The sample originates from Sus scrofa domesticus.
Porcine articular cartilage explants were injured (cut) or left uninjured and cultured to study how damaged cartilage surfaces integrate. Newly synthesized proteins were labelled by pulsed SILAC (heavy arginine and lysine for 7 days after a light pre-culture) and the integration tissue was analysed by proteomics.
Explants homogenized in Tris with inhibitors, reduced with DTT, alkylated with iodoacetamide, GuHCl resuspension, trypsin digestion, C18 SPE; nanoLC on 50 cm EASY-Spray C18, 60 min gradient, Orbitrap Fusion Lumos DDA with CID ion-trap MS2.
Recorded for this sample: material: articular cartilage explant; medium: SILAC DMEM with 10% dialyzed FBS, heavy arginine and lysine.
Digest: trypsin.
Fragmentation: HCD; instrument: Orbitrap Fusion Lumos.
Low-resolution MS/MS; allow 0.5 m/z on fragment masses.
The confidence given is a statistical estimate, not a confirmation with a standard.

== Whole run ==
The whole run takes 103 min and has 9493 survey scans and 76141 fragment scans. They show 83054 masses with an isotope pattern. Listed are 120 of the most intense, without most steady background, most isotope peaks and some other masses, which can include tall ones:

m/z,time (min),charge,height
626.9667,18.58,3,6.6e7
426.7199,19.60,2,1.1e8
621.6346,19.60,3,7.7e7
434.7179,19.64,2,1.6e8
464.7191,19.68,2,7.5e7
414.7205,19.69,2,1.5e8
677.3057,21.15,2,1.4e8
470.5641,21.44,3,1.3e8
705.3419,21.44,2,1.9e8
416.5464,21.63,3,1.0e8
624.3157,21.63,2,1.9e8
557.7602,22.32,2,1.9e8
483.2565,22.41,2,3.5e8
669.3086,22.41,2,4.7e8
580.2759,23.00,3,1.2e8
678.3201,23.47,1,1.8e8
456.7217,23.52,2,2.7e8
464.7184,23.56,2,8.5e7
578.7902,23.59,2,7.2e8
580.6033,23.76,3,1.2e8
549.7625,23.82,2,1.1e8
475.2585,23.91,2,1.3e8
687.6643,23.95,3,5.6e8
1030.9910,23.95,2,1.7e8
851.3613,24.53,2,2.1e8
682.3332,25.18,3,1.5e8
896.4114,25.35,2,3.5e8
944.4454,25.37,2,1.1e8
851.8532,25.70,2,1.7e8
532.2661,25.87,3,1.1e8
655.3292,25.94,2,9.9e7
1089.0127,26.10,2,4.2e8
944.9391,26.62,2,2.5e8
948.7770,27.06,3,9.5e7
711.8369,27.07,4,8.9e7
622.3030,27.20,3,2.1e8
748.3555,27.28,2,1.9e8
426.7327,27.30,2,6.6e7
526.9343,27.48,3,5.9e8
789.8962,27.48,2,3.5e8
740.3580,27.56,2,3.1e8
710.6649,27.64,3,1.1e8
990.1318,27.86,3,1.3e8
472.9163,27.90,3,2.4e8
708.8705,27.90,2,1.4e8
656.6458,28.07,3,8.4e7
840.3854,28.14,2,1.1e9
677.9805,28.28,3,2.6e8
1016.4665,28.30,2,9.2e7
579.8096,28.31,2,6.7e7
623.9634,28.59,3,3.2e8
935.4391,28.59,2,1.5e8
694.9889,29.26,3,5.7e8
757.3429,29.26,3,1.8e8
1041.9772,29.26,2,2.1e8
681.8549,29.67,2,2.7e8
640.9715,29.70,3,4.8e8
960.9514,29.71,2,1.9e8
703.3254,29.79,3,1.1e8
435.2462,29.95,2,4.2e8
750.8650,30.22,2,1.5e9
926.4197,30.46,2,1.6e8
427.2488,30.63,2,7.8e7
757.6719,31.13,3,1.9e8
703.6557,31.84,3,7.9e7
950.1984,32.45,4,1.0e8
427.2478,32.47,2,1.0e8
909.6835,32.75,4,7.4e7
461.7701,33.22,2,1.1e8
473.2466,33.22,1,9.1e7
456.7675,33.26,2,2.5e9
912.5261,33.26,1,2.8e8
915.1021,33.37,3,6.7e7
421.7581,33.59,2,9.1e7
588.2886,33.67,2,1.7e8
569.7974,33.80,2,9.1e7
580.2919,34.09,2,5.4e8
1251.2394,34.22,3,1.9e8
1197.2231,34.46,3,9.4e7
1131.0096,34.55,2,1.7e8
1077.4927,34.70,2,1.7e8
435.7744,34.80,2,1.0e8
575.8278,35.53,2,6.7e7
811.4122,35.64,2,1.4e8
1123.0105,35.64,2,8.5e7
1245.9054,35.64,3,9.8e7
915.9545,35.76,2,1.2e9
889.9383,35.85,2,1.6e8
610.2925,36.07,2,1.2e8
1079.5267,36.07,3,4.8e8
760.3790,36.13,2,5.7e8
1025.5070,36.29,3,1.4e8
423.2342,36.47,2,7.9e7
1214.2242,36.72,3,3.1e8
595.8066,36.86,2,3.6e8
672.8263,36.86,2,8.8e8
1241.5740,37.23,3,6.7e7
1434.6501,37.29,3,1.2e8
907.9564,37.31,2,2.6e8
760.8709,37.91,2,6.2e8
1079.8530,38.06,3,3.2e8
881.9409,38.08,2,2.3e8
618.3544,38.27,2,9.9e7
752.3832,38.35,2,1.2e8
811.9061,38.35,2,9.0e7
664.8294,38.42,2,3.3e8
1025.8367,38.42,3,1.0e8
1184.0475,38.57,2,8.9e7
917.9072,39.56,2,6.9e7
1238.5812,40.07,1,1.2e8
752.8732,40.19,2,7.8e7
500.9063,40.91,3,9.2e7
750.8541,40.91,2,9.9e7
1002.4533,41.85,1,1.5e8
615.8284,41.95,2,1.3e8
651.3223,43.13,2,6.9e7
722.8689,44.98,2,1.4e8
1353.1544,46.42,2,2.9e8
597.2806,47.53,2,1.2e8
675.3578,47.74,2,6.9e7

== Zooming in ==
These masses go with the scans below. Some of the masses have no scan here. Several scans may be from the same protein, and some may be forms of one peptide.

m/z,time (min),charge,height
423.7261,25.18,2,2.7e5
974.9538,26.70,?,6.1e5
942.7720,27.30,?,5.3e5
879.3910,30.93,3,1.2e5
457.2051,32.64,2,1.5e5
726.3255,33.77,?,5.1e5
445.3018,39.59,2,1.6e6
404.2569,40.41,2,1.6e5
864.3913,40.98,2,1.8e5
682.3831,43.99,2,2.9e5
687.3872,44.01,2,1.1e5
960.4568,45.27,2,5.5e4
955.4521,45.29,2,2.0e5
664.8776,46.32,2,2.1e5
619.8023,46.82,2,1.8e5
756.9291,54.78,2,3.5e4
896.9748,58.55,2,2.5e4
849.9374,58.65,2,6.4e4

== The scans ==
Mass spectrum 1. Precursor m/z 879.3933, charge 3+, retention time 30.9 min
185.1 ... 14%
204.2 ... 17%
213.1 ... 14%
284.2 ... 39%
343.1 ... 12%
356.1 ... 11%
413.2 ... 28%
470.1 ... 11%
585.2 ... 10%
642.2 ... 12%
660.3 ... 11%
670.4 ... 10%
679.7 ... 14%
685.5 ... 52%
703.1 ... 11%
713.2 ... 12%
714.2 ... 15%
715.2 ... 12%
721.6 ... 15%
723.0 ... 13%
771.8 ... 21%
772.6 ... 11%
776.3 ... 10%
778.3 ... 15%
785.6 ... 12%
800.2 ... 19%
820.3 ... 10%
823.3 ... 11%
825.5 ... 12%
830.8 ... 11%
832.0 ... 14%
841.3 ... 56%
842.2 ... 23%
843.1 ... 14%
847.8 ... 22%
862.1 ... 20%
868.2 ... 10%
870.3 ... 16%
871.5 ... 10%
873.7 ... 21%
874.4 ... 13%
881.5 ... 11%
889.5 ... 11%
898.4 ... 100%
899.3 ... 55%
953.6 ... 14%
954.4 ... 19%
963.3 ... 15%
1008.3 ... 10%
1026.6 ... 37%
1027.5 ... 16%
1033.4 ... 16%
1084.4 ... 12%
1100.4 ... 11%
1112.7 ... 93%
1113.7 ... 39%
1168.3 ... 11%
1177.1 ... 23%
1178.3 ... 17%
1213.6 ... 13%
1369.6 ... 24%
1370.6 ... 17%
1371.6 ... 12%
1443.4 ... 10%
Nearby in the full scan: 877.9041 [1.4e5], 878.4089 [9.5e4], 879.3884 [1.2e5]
Fragment assignments: 185.1 (a2), 204.2 (y2), 213.1 (b2), 284.2 (b3), 413.2 (b4), 470.1 (b5), 585.2 (b6), 642.2 (b7), 685.5 (y13++), 713.2 (b8), 785.6 (y15++), 800.2 (y7), 823.3 (b9-H2O), 841.3 (b9 or y25+++), 873.7 (precursor-H2O+++), 898.4 (y17++), 953.6 (y18-H2O++), 1026.6 (y20++), 1084.4 (y21++), 1100.4 (y10), 1112.7 (y22++), 1177.1 (y23++), 1369.6 (y13), 1370.6 (y13 13C)
Proposed peptides: {"DPAEGDGAQPEEAPGDGDKPEEIQGK": "99%"}
Protein: Neutral alpha-glucosidase AB (GANAB, P79403)

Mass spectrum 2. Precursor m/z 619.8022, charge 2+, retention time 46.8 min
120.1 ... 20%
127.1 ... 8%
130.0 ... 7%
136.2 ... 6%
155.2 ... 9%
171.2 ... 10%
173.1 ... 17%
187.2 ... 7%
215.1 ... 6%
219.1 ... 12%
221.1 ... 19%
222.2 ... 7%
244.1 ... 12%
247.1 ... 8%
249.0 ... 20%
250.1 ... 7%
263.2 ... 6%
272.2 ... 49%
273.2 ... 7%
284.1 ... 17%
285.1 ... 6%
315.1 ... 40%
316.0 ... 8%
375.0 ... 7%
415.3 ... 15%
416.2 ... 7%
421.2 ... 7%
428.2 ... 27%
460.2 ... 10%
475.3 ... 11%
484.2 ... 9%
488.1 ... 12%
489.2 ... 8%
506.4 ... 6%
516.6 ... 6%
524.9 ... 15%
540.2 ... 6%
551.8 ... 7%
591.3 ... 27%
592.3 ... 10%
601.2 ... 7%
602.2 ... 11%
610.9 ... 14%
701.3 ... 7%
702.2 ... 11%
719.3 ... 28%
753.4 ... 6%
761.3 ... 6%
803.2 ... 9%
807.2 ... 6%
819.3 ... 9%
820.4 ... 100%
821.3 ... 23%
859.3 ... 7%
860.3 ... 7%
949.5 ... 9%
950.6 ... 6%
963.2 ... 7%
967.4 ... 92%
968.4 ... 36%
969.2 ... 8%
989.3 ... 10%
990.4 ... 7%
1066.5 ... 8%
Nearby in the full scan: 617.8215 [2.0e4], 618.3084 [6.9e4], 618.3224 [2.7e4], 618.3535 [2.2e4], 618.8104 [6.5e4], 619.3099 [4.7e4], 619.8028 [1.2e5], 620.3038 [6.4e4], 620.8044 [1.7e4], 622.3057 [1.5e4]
Fragment assignments: 120.1 (immonium F), 136.2 (immonium Y), 155.2 (y1), 173.1 (b2), 244.1 (a3), 272.2 (b3), 315.1 (y2), 428.2 (y3), 475.3 (y7-H2O++), 484.2 (y7++), 524.9 (y8-H2O++), 591.3 (y4), 592.3 (y4 13C), 610.9 (precursor-H2O++), 701.3 (y5-H2O), 702.2 (y5-NH3), 719.3 (y5), 820.4 (y6), 821.3 (y6 13C), 949.5 (y7-H2O), 950.6 (y7-H2O 13C), 967.4 (y7), 968.4 (y7 13C), 1066.5 (y8)
Proposed peptides: {"GDVFTQYIC[Carbamidomethyl]K[Label:13C(6)15N(2)]": "99%"}
Protein: a variant or close relative of Lactadherin (MFGE8, P79385)

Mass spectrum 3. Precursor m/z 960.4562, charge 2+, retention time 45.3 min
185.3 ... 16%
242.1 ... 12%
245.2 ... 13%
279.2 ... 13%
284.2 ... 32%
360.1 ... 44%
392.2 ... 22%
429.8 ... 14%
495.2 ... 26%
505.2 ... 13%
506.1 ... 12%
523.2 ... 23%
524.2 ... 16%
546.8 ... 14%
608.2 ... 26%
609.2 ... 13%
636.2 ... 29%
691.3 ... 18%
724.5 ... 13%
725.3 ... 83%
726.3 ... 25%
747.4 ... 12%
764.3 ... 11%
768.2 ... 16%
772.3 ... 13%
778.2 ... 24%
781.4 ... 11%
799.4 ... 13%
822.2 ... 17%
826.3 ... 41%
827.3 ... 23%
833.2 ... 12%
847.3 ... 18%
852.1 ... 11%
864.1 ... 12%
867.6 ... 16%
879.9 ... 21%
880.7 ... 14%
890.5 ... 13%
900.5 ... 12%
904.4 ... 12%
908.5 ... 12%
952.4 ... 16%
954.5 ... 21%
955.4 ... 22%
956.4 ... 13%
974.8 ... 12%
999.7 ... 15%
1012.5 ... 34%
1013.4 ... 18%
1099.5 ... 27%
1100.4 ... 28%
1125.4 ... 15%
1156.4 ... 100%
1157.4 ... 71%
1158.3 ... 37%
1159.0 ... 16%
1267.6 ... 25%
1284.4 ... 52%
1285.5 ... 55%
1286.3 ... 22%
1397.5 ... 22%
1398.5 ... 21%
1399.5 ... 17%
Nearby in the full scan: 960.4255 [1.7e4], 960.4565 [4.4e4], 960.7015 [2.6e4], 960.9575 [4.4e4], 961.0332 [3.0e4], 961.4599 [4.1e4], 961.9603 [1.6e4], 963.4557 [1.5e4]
Fragment assignments: 245.2 (b2), 284.2 (y2), 360.1 (b3), 495.2 (a4), 505.2 (b4-H2O), 523.2 (b4), 608.2 (a5), 636.2 (b5), 725.3 (y6), 726.3 (y6 13C), 764.3 (b6), 826.3 (y7), 827.3 (y7 13C), 908.5 (b8), 955.4 (y8), 956.4 (y8 13C), 1012.5 (y9), 1013.4 (y9 13C), 1099.5 (y10), 1156.4 (y11), 1157.4 (y11 13C), 1284.4 (y12), 1397.5 (y13), 1398.5 (y13 13C)
Proposed peptides: {"MLDYLQGSGETPQTDVR[Label:13C(6)15N(4)]": "99%"}
Protein: Neutral alpha-glucosidase AB (GANAB, P79403)

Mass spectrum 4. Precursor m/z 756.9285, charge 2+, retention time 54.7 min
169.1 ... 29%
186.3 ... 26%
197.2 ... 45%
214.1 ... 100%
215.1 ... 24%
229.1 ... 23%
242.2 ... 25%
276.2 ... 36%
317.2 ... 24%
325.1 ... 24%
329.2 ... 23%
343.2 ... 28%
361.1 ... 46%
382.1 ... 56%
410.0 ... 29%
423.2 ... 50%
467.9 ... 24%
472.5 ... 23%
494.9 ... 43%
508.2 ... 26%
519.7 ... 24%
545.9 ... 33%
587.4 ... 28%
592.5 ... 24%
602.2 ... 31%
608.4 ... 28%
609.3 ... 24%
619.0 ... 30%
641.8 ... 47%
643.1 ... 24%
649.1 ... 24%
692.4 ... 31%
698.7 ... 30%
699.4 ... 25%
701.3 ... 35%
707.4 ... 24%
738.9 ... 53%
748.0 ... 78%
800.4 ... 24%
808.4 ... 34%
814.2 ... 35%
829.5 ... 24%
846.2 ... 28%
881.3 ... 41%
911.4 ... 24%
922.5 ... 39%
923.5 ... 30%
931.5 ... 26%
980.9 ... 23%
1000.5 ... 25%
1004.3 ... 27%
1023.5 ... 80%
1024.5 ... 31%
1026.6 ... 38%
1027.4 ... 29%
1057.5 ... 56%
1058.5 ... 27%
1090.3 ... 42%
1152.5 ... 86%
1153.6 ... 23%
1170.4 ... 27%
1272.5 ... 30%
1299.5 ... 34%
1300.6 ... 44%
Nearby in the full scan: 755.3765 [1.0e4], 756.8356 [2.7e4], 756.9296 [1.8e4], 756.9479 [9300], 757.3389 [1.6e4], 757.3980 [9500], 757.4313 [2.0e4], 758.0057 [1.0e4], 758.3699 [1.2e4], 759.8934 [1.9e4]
Fragment assignments: 214.1 (b2), 325.1 (y3), 343.2 (b3-H2O), 361.1 (b3), 382.1 (y4), 608.4 (y6), 707.4 (y7), 748.0 (precursor-H2O++), 808.4 (y8), 922.5 (y9), 1000.5 (b9-H2O), 1023.5 (y10), 1024.5 (y10 13C), 1152.5 (y11), 1153.6 (y11 13C), 1170.4 (b11-H2O), 1299.5 (y12)
Proposed peptides: {"VNFETNTVLLGGLK[Label:13C(6)15N(2)]": "99%"}
Protein: glutamine--fructose-6-phosphate transaminase (isomerizing) (GFPT2, A0A8D0Q2Q9)

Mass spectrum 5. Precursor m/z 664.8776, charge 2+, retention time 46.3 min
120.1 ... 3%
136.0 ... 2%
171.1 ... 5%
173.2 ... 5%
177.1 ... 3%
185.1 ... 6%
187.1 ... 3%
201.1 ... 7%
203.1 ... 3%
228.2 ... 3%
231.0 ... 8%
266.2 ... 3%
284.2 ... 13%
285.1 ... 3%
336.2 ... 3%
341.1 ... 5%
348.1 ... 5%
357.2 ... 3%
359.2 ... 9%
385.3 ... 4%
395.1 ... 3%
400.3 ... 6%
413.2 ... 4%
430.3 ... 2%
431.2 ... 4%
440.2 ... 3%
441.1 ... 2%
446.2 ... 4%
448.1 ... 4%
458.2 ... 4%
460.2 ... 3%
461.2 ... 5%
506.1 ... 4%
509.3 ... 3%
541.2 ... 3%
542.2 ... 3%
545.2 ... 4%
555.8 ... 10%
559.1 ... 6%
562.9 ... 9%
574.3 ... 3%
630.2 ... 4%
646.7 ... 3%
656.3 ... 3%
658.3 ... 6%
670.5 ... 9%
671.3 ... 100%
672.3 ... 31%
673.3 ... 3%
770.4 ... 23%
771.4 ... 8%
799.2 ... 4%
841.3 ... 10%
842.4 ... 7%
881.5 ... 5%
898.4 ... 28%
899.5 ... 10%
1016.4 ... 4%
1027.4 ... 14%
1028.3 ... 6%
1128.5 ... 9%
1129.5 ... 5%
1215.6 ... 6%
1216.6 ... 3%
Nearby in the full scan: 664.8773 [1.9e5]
Fragment assignments: 136.0 (immonium Y), 185.1 (y1), 201.1 (b2), 284.2 (b3-H2O), 336.2 (y5++), 348.1 (y2), 413.2 (b4-H2O), 431.2 (b4), 461.2 (y3), 541.2 (b5-H2O), 542.2 (b5-NH3), 555.8 (y9-H2O++), 559.1 (b5), 574.3 (y4), 658.3 (b6), 671.3 (y5), 672.3 (y5 13C), 770.4 (y6), 771.4 (y6 13C), 881.5 (y7-NH3), 898.4 (y7), 899.5 (y7 13C), 1027.4 (y8), 1028.3 (y8 13C), 1128.5 (y9), 1129.5 (y9 13C), 1215.6 (y10), 1216.6 (y10 13C)
Proposed peptides: {"LSTEQVPILYR[Label:13C(6)15N(4)]": "99%"}
Protein: glutamine--fructose-6-phosphate transaminase (isomerizing) (GFPT2, A0A8D0Q2Q9)

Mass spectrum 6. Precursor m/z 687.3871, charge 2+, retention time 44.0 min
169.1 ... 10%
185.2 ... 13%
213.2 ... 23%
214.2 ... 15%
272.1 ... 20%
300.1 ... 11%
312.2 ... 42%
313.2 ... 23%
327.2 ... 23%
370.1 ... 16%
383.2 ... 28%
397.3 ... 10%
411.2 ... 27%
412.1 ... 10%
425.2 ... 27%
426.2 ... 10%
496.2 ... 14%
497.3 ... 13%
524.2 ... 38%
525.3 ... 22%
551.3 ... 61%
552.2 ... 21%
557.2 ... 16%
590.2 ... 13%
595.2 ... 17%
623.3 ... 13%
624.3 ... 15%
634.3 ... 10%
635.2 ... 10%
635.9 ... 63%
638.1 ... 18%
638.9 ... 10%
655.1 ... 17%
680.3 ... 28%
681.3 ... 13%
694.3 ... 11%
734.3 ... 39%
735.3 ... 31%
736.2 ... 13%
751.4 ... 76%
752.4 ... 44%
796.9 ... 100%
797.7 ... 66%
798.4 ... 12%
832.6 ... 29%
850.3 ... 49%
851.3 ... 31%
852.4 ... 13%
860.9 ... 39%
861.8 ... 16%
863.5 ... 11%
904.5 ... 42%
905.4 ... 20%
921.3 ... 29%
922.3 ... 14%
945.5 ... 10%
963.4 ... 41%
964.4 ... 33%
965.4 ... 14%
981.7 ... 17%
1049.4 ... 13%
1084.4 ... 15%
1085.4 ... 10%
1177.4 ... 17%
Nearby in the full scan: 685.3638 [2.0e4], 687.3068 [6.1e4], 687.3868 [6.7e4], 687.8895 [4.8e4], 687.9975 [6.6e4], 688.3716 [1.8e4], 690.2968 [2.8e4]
Fragment assignments: 169.1 (a2), 185.2 (y1), 312.2 (b3), 383.2 (a4), 411.2 (b4), 412.1 (b4 13C), 496.2 (a5), 524.2 (b5), 551.3 (y5), 552.2 (y5 13C), 623.3 (b6), 638.1 (y12++), 680.3 (y6), 681.3 (y6 13C), 694.3 (b7), 734.3 (y7-NH3), 751.4 (y7), 752.4 (y7 13C), 850.3 (y8), 851.3 (y8 13C), 945.5 (y9-H2O), 963.4 (y9), 964.4 (y9 13C)
Proposed peptides: {"VPDVLVAEPPTAR[Label:13C(6)15N(4)]": "99%"}
Protein: Neutral alpha-glucosidase AB (GANAB, P79403)

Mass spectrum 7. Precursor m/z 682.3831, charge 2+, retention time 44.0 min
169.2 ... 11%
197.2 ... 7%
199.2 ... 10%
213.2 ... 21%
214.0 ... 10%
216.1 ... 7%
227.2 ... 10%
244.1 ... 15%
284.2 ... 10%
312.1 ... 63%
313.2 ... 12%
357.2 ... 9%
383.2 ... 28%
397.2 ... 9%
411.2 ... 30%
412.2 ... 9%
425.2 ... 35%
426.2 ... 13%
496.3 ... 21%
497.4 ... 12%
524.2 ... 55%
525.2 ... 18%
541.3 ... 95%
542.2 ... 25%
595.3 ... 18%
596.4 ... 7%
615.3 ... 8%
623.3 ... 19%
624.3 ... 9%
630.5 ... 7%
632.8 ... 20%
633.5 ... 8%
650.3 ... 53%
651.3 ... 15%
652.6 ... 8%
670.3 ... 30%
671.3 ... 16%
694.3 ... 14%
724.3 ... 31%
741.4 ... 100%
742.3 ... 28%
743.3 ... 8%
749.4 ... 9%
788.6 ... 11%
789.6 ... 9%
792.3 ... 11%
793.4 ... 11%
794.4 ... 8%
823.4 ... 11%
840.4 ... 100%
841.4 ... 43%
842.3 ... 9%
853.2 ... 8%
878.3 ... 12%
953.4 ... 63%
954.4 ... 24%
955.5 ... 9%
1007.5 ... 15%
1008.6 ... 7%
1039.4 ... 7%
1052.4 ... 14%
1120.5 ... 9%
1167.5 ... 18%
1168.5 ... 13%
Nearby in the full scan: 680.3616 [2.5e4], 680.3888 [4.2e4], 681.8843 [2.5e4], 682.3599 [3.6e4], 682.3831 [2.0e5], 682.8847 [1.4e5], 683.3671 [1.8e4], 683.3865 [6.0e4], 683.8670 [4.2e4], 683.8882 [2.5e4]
Compared with scan 6, this peptide measures about 10.01 Da lighter. Recurring here: scan 6's b3, b4, b5, b6 and b7. Shifted by that mass: that scan's y5 to 541.3, y6 to 670.3, y7 to 741.4, y8 to 840.4, y9 to 953.4.
Fragment assignments: 169.2 (a2), 197.2 (b2), 284.2 (a3), 312.1 (b3), 383.2 (a4), 411.2 (b4), 412.2 (b4 13C), 496.3 (a5), 524.2 (b5), 525.2 (b5 13C), 541.3 (y5), 542.2 (y5 13C), 623.3 (b6), 624.3 (b6 13C), 632.8 (y12++), 670.3 (y6), 671.3 (y6 13C), 694.3 (b7), 724.3 (y7-NH3), 741.4 (y7), 742.3 (y7 13C), 823.4 (b8), 840.4 (y8), 841.4 (y8 13C), 953.4 (y9), 954.4 (y9 13C), 1052.4 (y10), 1167.5 (y11), 1168.5 (y11 13C)
Proposed peptides: {"VPDVLVAEPPTAR": "99%"}
Protein: Neutral alpha-glucosidase AB (GANAB, P79403)

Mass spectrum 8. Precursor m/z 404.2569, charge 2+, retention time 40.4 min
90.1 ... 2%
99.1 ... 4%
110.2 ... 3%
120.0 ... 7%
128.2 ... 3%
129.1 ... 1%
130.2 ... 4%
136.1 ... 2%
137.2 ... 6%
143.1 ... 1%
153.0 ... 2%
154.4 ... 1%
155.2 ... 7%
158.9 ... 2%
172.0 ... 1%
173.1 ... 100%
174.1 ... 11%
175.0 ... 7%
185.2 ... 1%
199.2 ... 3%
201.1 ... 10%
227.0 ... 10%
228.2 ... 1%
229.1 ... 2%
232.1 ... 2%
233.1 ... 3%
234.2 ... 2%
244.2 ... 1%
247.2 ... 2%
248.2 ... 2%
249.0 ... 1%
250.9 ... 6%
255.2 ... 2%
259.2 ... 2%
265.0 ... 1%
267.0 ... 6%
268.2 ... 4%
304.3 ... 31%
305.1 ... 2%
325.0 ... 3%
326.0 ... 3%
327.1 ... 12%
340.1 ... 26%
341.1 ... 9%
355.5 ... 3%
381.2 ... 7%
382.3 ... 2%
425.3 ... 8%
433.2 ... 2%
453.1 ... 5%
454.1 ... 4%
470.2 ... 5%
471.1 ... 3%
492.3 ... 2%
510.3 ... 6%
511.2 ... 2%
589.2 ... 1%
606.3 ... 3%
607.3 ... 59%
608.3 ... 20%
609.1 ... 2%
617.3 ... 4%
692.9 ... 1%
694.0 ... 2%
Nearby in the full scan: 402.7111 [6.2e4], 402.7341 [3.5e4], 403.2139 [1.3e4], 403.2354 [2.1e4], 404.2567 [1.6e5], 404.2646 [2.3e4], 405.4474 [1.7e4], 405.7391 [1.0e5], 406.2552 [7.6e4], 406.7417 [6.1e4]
Fragment assignments: 137.2 (y1-H2O), 155.2 (y1), 173.1 (a2), 201.1 (b2), 268.2 (y2), 304.3 (y5++), 381.2 (y3), 382.3 (y3 13C), 492.3 (y4-H2O), 510.3 (y4), 511.2 (y4 13C), 607.3 (y5), 608.3 (y5 13C)
Proposed peptides: {"SLPELIK[Label:13C(6)15N(2)]": "98%"}
Protein: glutamine--fructose-6-phosphate transaminase (isomerizing) (GFPT2, A0A8D0Q2Q9)

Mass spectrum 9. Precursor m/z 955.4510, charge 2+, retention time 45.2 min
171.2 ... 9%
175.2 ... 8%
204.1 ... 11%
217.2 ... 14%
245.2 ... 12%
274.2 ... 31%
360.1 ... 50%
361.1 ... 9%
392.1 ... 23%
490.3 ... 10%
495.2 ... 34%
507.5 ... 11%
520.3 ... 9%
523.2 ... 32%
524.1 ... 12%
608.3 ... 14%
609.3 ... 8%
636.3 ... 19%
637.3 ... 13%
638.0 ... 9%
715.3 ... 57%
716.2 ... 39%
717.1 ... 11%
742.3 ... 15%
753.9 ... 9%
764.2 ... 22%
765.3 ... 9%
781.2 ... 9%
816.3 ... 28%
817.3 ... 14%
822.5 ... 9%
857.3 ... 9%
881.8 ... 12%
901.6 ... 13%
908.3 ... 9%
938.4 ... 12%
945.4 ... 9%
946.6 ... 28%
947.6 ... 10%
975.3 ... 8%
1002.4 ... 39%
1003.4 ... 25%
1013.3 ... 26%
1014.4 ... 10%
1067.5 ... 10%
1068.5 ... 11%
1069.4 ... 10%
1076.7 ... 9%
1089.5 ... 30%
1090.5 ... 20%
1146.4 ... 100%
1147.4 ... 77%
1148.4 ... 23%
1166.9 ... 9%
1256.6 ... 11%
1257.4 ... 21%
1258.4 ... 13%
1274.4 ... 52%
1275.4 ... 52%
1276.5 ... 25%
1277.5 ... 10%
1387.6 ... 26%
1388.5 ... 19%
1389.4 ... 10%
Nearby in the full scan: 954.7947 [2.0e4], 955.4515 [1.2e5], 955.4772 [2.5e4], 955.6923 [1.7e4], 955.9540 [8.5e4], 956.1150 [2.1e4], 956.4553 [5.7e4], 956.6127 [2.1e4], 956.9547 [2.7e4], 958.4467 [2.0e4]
Compared with scan 3, this peptide measures about 10.01 Da lighter. The peaks in common include scan 3's b2, b3, b4, b5, b6 and b8. Shifted by that mass: scan 3's y2 to 274.2, y6 to 715.3, y7 to 816.3, y8 to 945.4, y9 to 1002.4.
Fragment assignments: 175.2 (y1), 217.2 (a2), 245.2 (b2), 274.2 (y2), 360.1 (b3), 361.1 (b3 13C), 490.3 (y4), 495.2 (a4), 523.2 (b4), 524.1 (b4 13C), 608.3 (a5), 636.3 (b5), 638.0 (y12++), 715.3 (y6), 764.2 (b6), 765.3 (b6 13C), 816.3 (y7), 817.3 (y7 13C), 908.3 (b8), 945.4 (y8), 946.6 (precursor-H2O++), 1002.4 (y9), 1003.4 (y9 13C), 1089.5 (y10), 1090.5 (y10 13C), 1146.4 (y11), 1147.4 (y11 13C), 1274.4 (y12), 1275.4 (y12 13C), 1387.6 (y13), 1388.5 (y13 13C)
Proposed peptides: {"MLDYLQGSGETPQTDVR": "99%"}
Protein: Neutral alpha-glucosidase AB (GANAB, P79403)

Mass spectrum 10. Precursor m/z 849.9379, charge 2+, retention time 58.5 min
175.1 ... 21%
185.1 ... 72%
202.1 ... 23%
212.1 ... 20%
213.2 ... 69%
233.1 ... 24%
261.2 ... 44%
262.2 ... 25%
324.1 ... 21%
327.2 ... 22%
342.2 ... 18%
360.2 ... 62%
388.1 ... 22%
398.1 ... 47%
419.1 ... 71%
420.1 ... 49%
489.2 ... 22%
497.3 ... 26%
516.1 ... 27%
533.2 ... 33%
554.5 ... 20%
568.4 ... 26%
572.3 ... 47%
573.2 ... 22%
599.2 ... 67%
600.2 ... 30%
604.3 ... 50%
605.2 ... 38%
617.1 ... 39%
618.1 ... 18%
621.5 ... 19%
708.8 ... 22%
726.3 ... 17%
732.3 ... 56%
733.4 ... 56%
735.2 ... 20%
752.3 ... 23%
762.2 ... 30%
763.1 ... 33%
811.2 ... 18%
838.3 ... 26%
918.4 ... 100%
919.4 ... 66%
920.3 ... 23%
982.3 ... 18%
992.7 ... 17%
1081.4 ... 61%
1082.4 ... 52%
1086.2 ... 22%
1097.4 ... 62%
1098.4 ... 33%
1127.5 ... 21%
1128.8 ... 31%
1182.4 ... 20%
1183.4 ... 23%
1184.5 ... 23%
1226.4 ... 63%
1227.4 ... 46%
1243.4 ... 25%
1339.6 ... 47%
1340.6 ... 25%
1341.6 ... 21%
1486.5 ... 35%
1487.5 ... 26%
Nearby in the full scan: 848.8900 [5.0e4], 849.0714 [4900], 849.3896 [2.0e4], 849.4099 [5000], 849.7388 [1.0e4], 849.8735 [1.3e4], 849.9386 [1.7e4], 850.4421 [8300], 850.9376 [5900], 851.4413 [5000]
Fragment assignments: 185.1 (a2), 212.1 (y2), 213.2 (b2), 327.2 (y3), 342.2 (b3-H2O), 360.2 (b3), 398.1 (y4), 497.3 (y5), 568.4 (y6), 752.3 (y8), 982.3 (y10), 1097.4 (y11), 1098.4 (y11 13C), 1184.5 (b11-H2O), 1226.4 (y12), 1227.4 (y12 13C), 1339.6 (y13), 1340.6 (y13 13C), 1486.5 (y14)
Proposed peptides: {"VIFLEDDDIAAVADGK[Label:13C(6)15N(2)]": "99%"}
Protein: glutamine--fructose-6-phosphate transaminase (isomerizing) (GFPT2, A0A8D0Q2Q9)

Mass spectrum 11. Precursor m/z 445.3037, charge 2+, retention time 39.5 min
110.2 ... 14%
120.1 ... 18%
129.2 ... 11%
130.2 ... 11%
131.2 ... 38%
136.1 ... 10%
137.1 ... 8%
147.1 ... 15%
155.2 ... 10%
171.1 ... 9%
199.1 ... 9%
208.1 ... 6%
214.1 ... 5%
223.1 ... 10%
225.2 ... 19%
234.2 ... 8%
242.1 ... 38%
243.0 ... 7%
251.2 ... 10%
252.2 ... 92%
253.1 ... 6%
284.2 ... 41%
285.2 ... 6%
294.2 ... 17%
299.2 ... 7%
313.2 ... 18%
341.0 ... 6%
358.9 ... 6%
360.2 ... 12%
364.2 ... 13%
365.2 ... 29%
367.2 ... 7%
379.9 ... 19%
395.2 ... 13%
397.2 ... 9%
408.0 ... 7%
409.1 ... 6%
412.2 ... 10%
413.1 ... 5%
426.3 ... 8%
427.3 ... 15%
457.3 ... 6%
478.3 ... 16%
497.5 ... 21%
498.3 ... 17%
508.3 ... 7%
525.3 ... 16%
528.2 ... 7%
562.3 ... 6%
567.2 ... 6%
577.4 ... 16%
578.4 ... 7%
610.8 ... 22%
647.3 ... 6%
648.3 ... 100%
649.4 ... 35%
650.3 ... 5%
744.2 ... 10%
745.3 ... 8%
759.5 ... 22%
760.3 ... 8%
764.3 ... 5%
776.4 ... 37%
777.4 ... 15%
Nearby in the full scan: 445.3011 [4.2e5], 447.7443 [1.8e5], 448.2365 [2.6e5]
Fragment assignments: 155.2 (y1), 199.1 (a2), 234.2 (y2-H2O), 252.2 (y2), 284.2 (b3), 365.2 (y3), 395.2 (b4-NH3), 412.2 (b4), 478.3 (y4), 508.3 (b5-NH3), 525.3 (b5), 776.4 (y7), 777.4 (y7 13C)
Proposed peptides: {"LLGQLLPK[Label:13C(6)15N(2)]": "95%"}
Protein: Suppressor APC domain containing 2 (A0A8D1HI60)

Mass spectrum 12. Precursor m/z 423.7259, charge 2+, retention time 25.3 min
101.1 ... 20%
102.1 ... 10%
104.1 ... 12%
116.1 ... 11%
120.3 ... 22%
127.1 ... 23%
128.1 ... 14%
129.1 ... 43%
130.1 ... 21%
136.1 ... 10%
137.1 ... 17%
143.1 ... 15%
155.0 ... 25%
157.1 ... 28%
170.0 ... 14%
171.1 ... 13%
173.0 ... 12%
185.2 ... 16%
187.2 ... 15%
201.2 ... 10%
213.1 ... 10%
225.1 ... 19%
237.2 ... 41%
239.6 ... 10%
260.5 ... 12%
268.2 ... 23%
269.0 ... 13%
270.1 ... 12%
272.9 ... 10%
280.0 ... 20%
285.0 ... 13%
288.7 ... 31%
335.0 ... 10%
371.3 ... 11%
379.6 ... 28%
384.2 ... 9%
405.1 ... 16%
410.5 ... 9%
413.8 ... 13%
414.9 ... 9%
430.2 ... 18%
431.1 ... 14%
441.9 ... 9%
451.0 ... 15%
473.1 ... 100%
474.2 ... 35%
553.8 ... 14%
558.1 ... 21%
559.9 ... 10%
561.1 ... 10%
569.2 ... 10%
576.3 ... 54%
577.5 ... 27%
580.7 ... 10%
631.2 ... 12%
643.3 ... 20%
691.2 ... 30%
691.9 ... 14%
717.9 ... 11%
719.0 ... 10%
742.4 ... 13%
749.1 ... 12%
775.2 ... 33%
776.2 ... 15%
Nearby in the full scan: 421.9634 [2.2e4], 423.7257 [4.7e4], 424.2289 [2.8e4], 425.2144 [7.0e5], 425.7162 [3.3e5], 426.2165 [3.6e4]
Fragment assignments: 101.1 (a2), 129.1 (b2), 136.1 (immonium Y), 137.1 (y1-H2O), 155.0 (y1), 268.2 (y2), 631.2 (y5), 775.2 (y7), 776.2 (y7 13C)
Proposed peptides: {"AGSAEYIK[Label:13C(6)15N(2)]": "99%"}
Protein: a variant or close relative of Lactadherin (MFGE8, P79385)

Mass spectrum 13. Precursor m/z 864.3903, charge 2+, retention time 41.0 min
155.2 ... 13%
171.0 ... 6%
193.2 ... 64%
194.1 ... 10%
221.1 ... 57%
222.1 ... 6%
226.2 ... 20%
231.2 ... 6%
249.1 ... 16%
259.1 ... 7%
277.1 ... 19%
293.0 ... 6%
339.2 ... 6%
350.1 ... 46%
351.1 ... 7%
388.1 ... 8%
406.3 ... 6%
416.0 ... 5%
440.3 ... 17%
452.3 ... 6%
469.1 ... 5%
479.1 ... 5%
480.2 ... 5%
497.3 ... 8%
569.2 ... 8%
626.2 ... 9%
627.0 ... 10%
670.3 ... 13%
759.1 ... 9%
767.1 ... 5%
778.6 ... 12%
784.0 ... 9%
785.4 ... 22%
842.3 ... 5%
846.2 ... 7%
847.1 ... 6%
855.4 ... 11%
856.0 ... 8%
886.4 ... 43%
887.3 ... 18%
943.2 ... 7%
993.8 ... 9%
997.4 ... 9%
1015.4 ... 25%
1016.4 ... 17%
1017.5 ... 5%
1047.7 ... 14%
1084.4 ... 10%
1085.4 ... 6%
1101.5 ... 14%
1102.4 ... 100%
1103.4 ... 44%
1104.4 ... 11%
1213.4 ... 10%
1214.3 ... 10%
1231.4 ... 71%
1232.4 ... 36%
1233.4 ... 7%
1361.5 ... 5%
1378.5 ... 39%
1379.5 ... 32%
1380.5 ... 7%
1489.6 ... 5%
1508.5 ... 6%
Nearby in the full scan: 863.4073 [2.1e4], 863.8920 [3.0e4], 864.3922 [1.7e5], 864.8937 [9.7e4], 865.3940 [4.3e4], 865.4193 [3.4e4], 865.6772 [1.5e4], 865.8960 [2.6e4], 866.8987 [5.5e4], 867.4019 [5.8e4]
Fragment assignments: 155.2 (y1), 193.2 (a2), 221.1 (b2), 226.2 (y2), 339.2 (y3), 350.1 (b3), 351.1 (b3 13C), 440.3 (y4), 469.1 (a4), 479.1 (b4-H2O), 497.3 (b4), 569.2 (y5), 626.2 (b5), 670.3 (y6), 785.4 (y7), 842.3 (b7), 855.4 (precursor-H2O++), 886.4 (y8), 887.3 (y8 13C), 943.2 (b8), 997.4 (y9-H2O), 1015.4 (y9), 1016.4 (y9 13C), 1084.4 (y10-H2O), 1102.4 (y10), 1103.4 (y10 13C), 1213.4 (y11-H2O), 1231.4 (y11), 1232.4 (y11 13C), 1378.5 (y12), 1379.5 (y12 13C), 1489.6 (y13-H2O)
Proposed peptides: {"GYEFESETDTETIAK[Label:13C(6)15N(2)]": "99%"}
Protein: glutamine--fructose-6-phosphate transaminase (isomerizing) (GFPT2, A0A8D0Q2Q9)

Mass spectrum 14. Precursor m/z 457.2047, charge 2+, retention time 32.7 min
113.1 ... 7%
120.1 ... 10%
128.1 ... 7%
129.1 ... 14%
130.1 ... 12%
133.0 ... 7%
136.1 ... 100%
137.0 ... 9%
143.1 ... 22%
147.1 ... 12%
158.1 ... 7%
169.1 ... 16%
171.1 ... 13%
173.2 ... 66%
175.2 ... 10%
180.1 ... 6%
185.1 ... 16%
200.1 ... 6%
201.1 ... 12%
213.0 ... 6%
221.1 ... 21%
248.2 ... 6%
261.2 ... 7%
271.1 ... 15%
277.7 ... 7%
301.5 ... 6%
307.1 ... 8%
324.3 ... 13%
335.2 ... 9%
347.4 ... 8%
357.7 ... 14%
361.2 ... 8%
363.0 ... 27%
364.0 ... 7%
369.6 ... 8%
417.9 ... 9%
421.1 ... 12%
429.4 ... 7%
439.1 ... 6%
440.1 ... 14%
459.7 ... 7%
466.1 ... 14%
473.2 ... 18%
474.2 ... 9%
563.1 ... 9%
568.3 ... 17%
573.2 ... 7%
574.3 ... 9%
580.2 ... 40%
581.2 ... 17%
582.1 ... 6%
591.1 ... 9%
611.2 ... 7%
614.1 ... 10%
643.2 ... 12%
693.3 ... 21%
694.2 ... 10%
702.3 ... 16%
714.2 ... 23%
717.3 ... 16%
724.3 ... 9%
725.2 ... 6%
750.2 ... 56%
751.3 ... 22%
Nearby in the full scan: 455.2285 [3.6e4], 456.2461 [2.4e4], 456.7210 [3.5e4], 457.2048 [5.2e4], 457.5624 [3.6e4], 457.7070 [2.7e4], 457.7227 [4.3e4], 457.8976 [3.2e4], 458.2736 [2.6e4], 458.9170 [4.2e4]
Fragment assignments: 158.1 (y1-NH3), 175.2 (y1), 221.1 (b2), 335.2 (y2), 466.1 (y3), 563.1 (y4-NH3), 580.2 (y4), 581.2 (y4 13C), 693.3 (y5), 694.2 (y5 13C), 750.2 (y6), 751.3 (y6 13C)
Proposed peptides: {"YGLNMC[Carbamidomethyl]R": "95%"}
Protein: Small ribosomal subunit protein uS14 (RPS29, Q6QAP6)

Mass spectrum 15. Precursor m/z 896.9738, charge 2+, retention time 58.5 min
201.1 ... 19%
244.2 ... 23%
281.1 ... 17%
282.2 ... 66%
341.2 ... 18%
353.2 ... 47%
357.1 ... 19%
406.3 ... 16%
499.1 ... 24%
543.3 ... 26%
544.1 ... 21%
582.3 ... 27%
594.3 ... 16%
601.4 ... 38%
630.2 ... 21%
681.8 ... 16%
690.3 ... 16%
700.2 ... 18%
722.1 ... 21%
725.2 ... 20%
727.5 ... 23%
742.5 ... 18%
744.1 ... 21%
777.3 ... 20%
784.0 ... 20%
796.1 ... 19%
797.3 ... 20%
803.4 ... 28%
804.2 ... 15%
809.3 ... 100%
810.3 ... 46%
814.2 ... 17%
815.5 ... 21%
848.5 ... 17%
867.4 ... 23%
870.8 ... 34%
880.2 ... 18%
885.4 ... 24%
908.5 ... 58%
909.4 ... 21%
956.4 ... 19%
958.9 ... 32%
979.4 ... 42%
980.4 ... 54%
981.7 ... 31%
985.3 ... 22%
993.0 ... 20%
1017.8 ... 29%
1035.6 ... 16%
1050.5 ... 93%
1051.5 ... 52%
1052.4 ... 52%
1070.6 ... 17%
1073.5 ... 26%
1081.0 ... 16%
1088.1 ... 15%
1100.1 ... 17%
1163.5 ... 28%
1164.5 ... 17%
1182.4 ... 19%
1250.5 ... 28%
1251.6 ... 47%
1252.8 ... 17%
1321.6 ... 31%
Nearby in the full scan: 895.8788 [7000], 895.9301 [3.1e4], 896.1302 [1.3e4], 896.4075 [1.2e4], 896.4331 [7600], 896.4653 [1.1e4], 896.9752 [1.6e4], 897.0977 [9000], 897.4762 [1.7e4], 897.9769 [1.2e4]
Fragment assignments: 201.1 (a2), 282.2 (y2), 353.2 (y3), 543.3 (b5), 582.3 (y11++), 594.3 (y5), 630.2 (b6), 722.1 (y6), 725.2 (b7-H2O), 797.3 (b8-NH3), 809.3 (y7), 810.3 (y7 13C), 814.2 (b8), 867.4 (b9-H2O), 885.4 (b9), 908.5 (y8), 909.4 (y8 13C), 979.4 (y9), 1050.5 (y10), 1051.5 (y10 13C), 1163.5 (y11), 1164.5 (y11 13C), 1182.4 (b12-NH3), 1250.5 (y12), 1321.6 (y13)
Proposed peptides: {"DLDQASLAAVSQQLAPR[Label:13C(6)15N(4)]": "99%"}
Protein: Talin 1 (TLN1, A0A8D0MJU2)

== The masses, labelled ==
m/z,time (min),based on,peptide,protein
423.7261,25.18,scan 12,AGSAEYIK[Label:13C(6)15N(2)],a variant or close relative of MFGE8
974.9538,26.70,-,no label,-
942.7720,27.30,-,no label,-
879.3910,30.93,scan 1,DPAEGDGAQPEEAPGDGDKPEEIQGK,GANAB
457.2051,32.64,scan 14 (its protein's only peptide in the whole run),YGLNMC[Carbamidomethyl]R,RPS29 (rests on one peptide)
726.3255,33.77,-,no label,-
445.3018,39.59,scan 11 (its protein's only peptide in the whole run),LLGQLLPK[Label:13C(6)15N(2)],Suppressor APC domain containing 2 (A0A8D1HI60) (rests on one peptide)
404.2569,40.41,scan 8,SLPELIK[Label:13C(6)15N(2)],GFPT2
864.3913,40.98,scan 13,GYEFESETDTETIAK[Label:13C(6)15N(2)],GFPT2
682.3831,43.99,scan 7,VPDVLVAEPPTAR,GANAB
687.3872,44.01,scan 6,VPDVLVAEPPTAR[Label:13C(6)15N(4)],GANAB
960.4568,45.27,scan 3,MLDYLQGSGETPQTDVR[Label:13C(6)15N(4)],GANAB
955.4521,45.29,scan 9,MLDYLQGSGETPQTDVR,GANAB
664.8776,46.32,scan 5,LSTEQVPILYR[Label:13C(6)15N(4)],GFPT2
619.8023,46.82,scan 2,GDVFTQYIC[Carbamidomethyl]K[Label:13C(6)15N(2)],a variant or close relative of MFGE8
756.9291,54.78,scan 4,VNFETNTVLLGGLK[Label:13C(6)15N(2)],GFPT2
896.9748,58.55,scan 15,DLDQASLAAVSQQLAPR[Label:13C(6)15N(4)],TLN1
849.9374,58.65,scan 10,VIFLEDDDIAAVADGK[Label:13C(6)15N(2)],GFPT2

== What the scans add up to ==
- Scans 1, 3, 6, 7 and 9: 3 peptides of Neutral alpha-glucosidase AB (GANAB, P79403). These scans cover residues 115-127, 192-217 and 338-354 of its 944 residues.
- Scans 2 and 12: 2 peptides of Lactadherin (MFGE8, P79385) or of its close relatives.
- Scans 4, 5, 8, 10 and 13: 5 peptides of glutamine--fructose-6-phosphate transaminase (isomerizing) (GFPT2, A0A8D0Q2Q9). These scans cover residues 137-151, 214-224, 274-289, 345-358 and 513-519 of its 695 residues.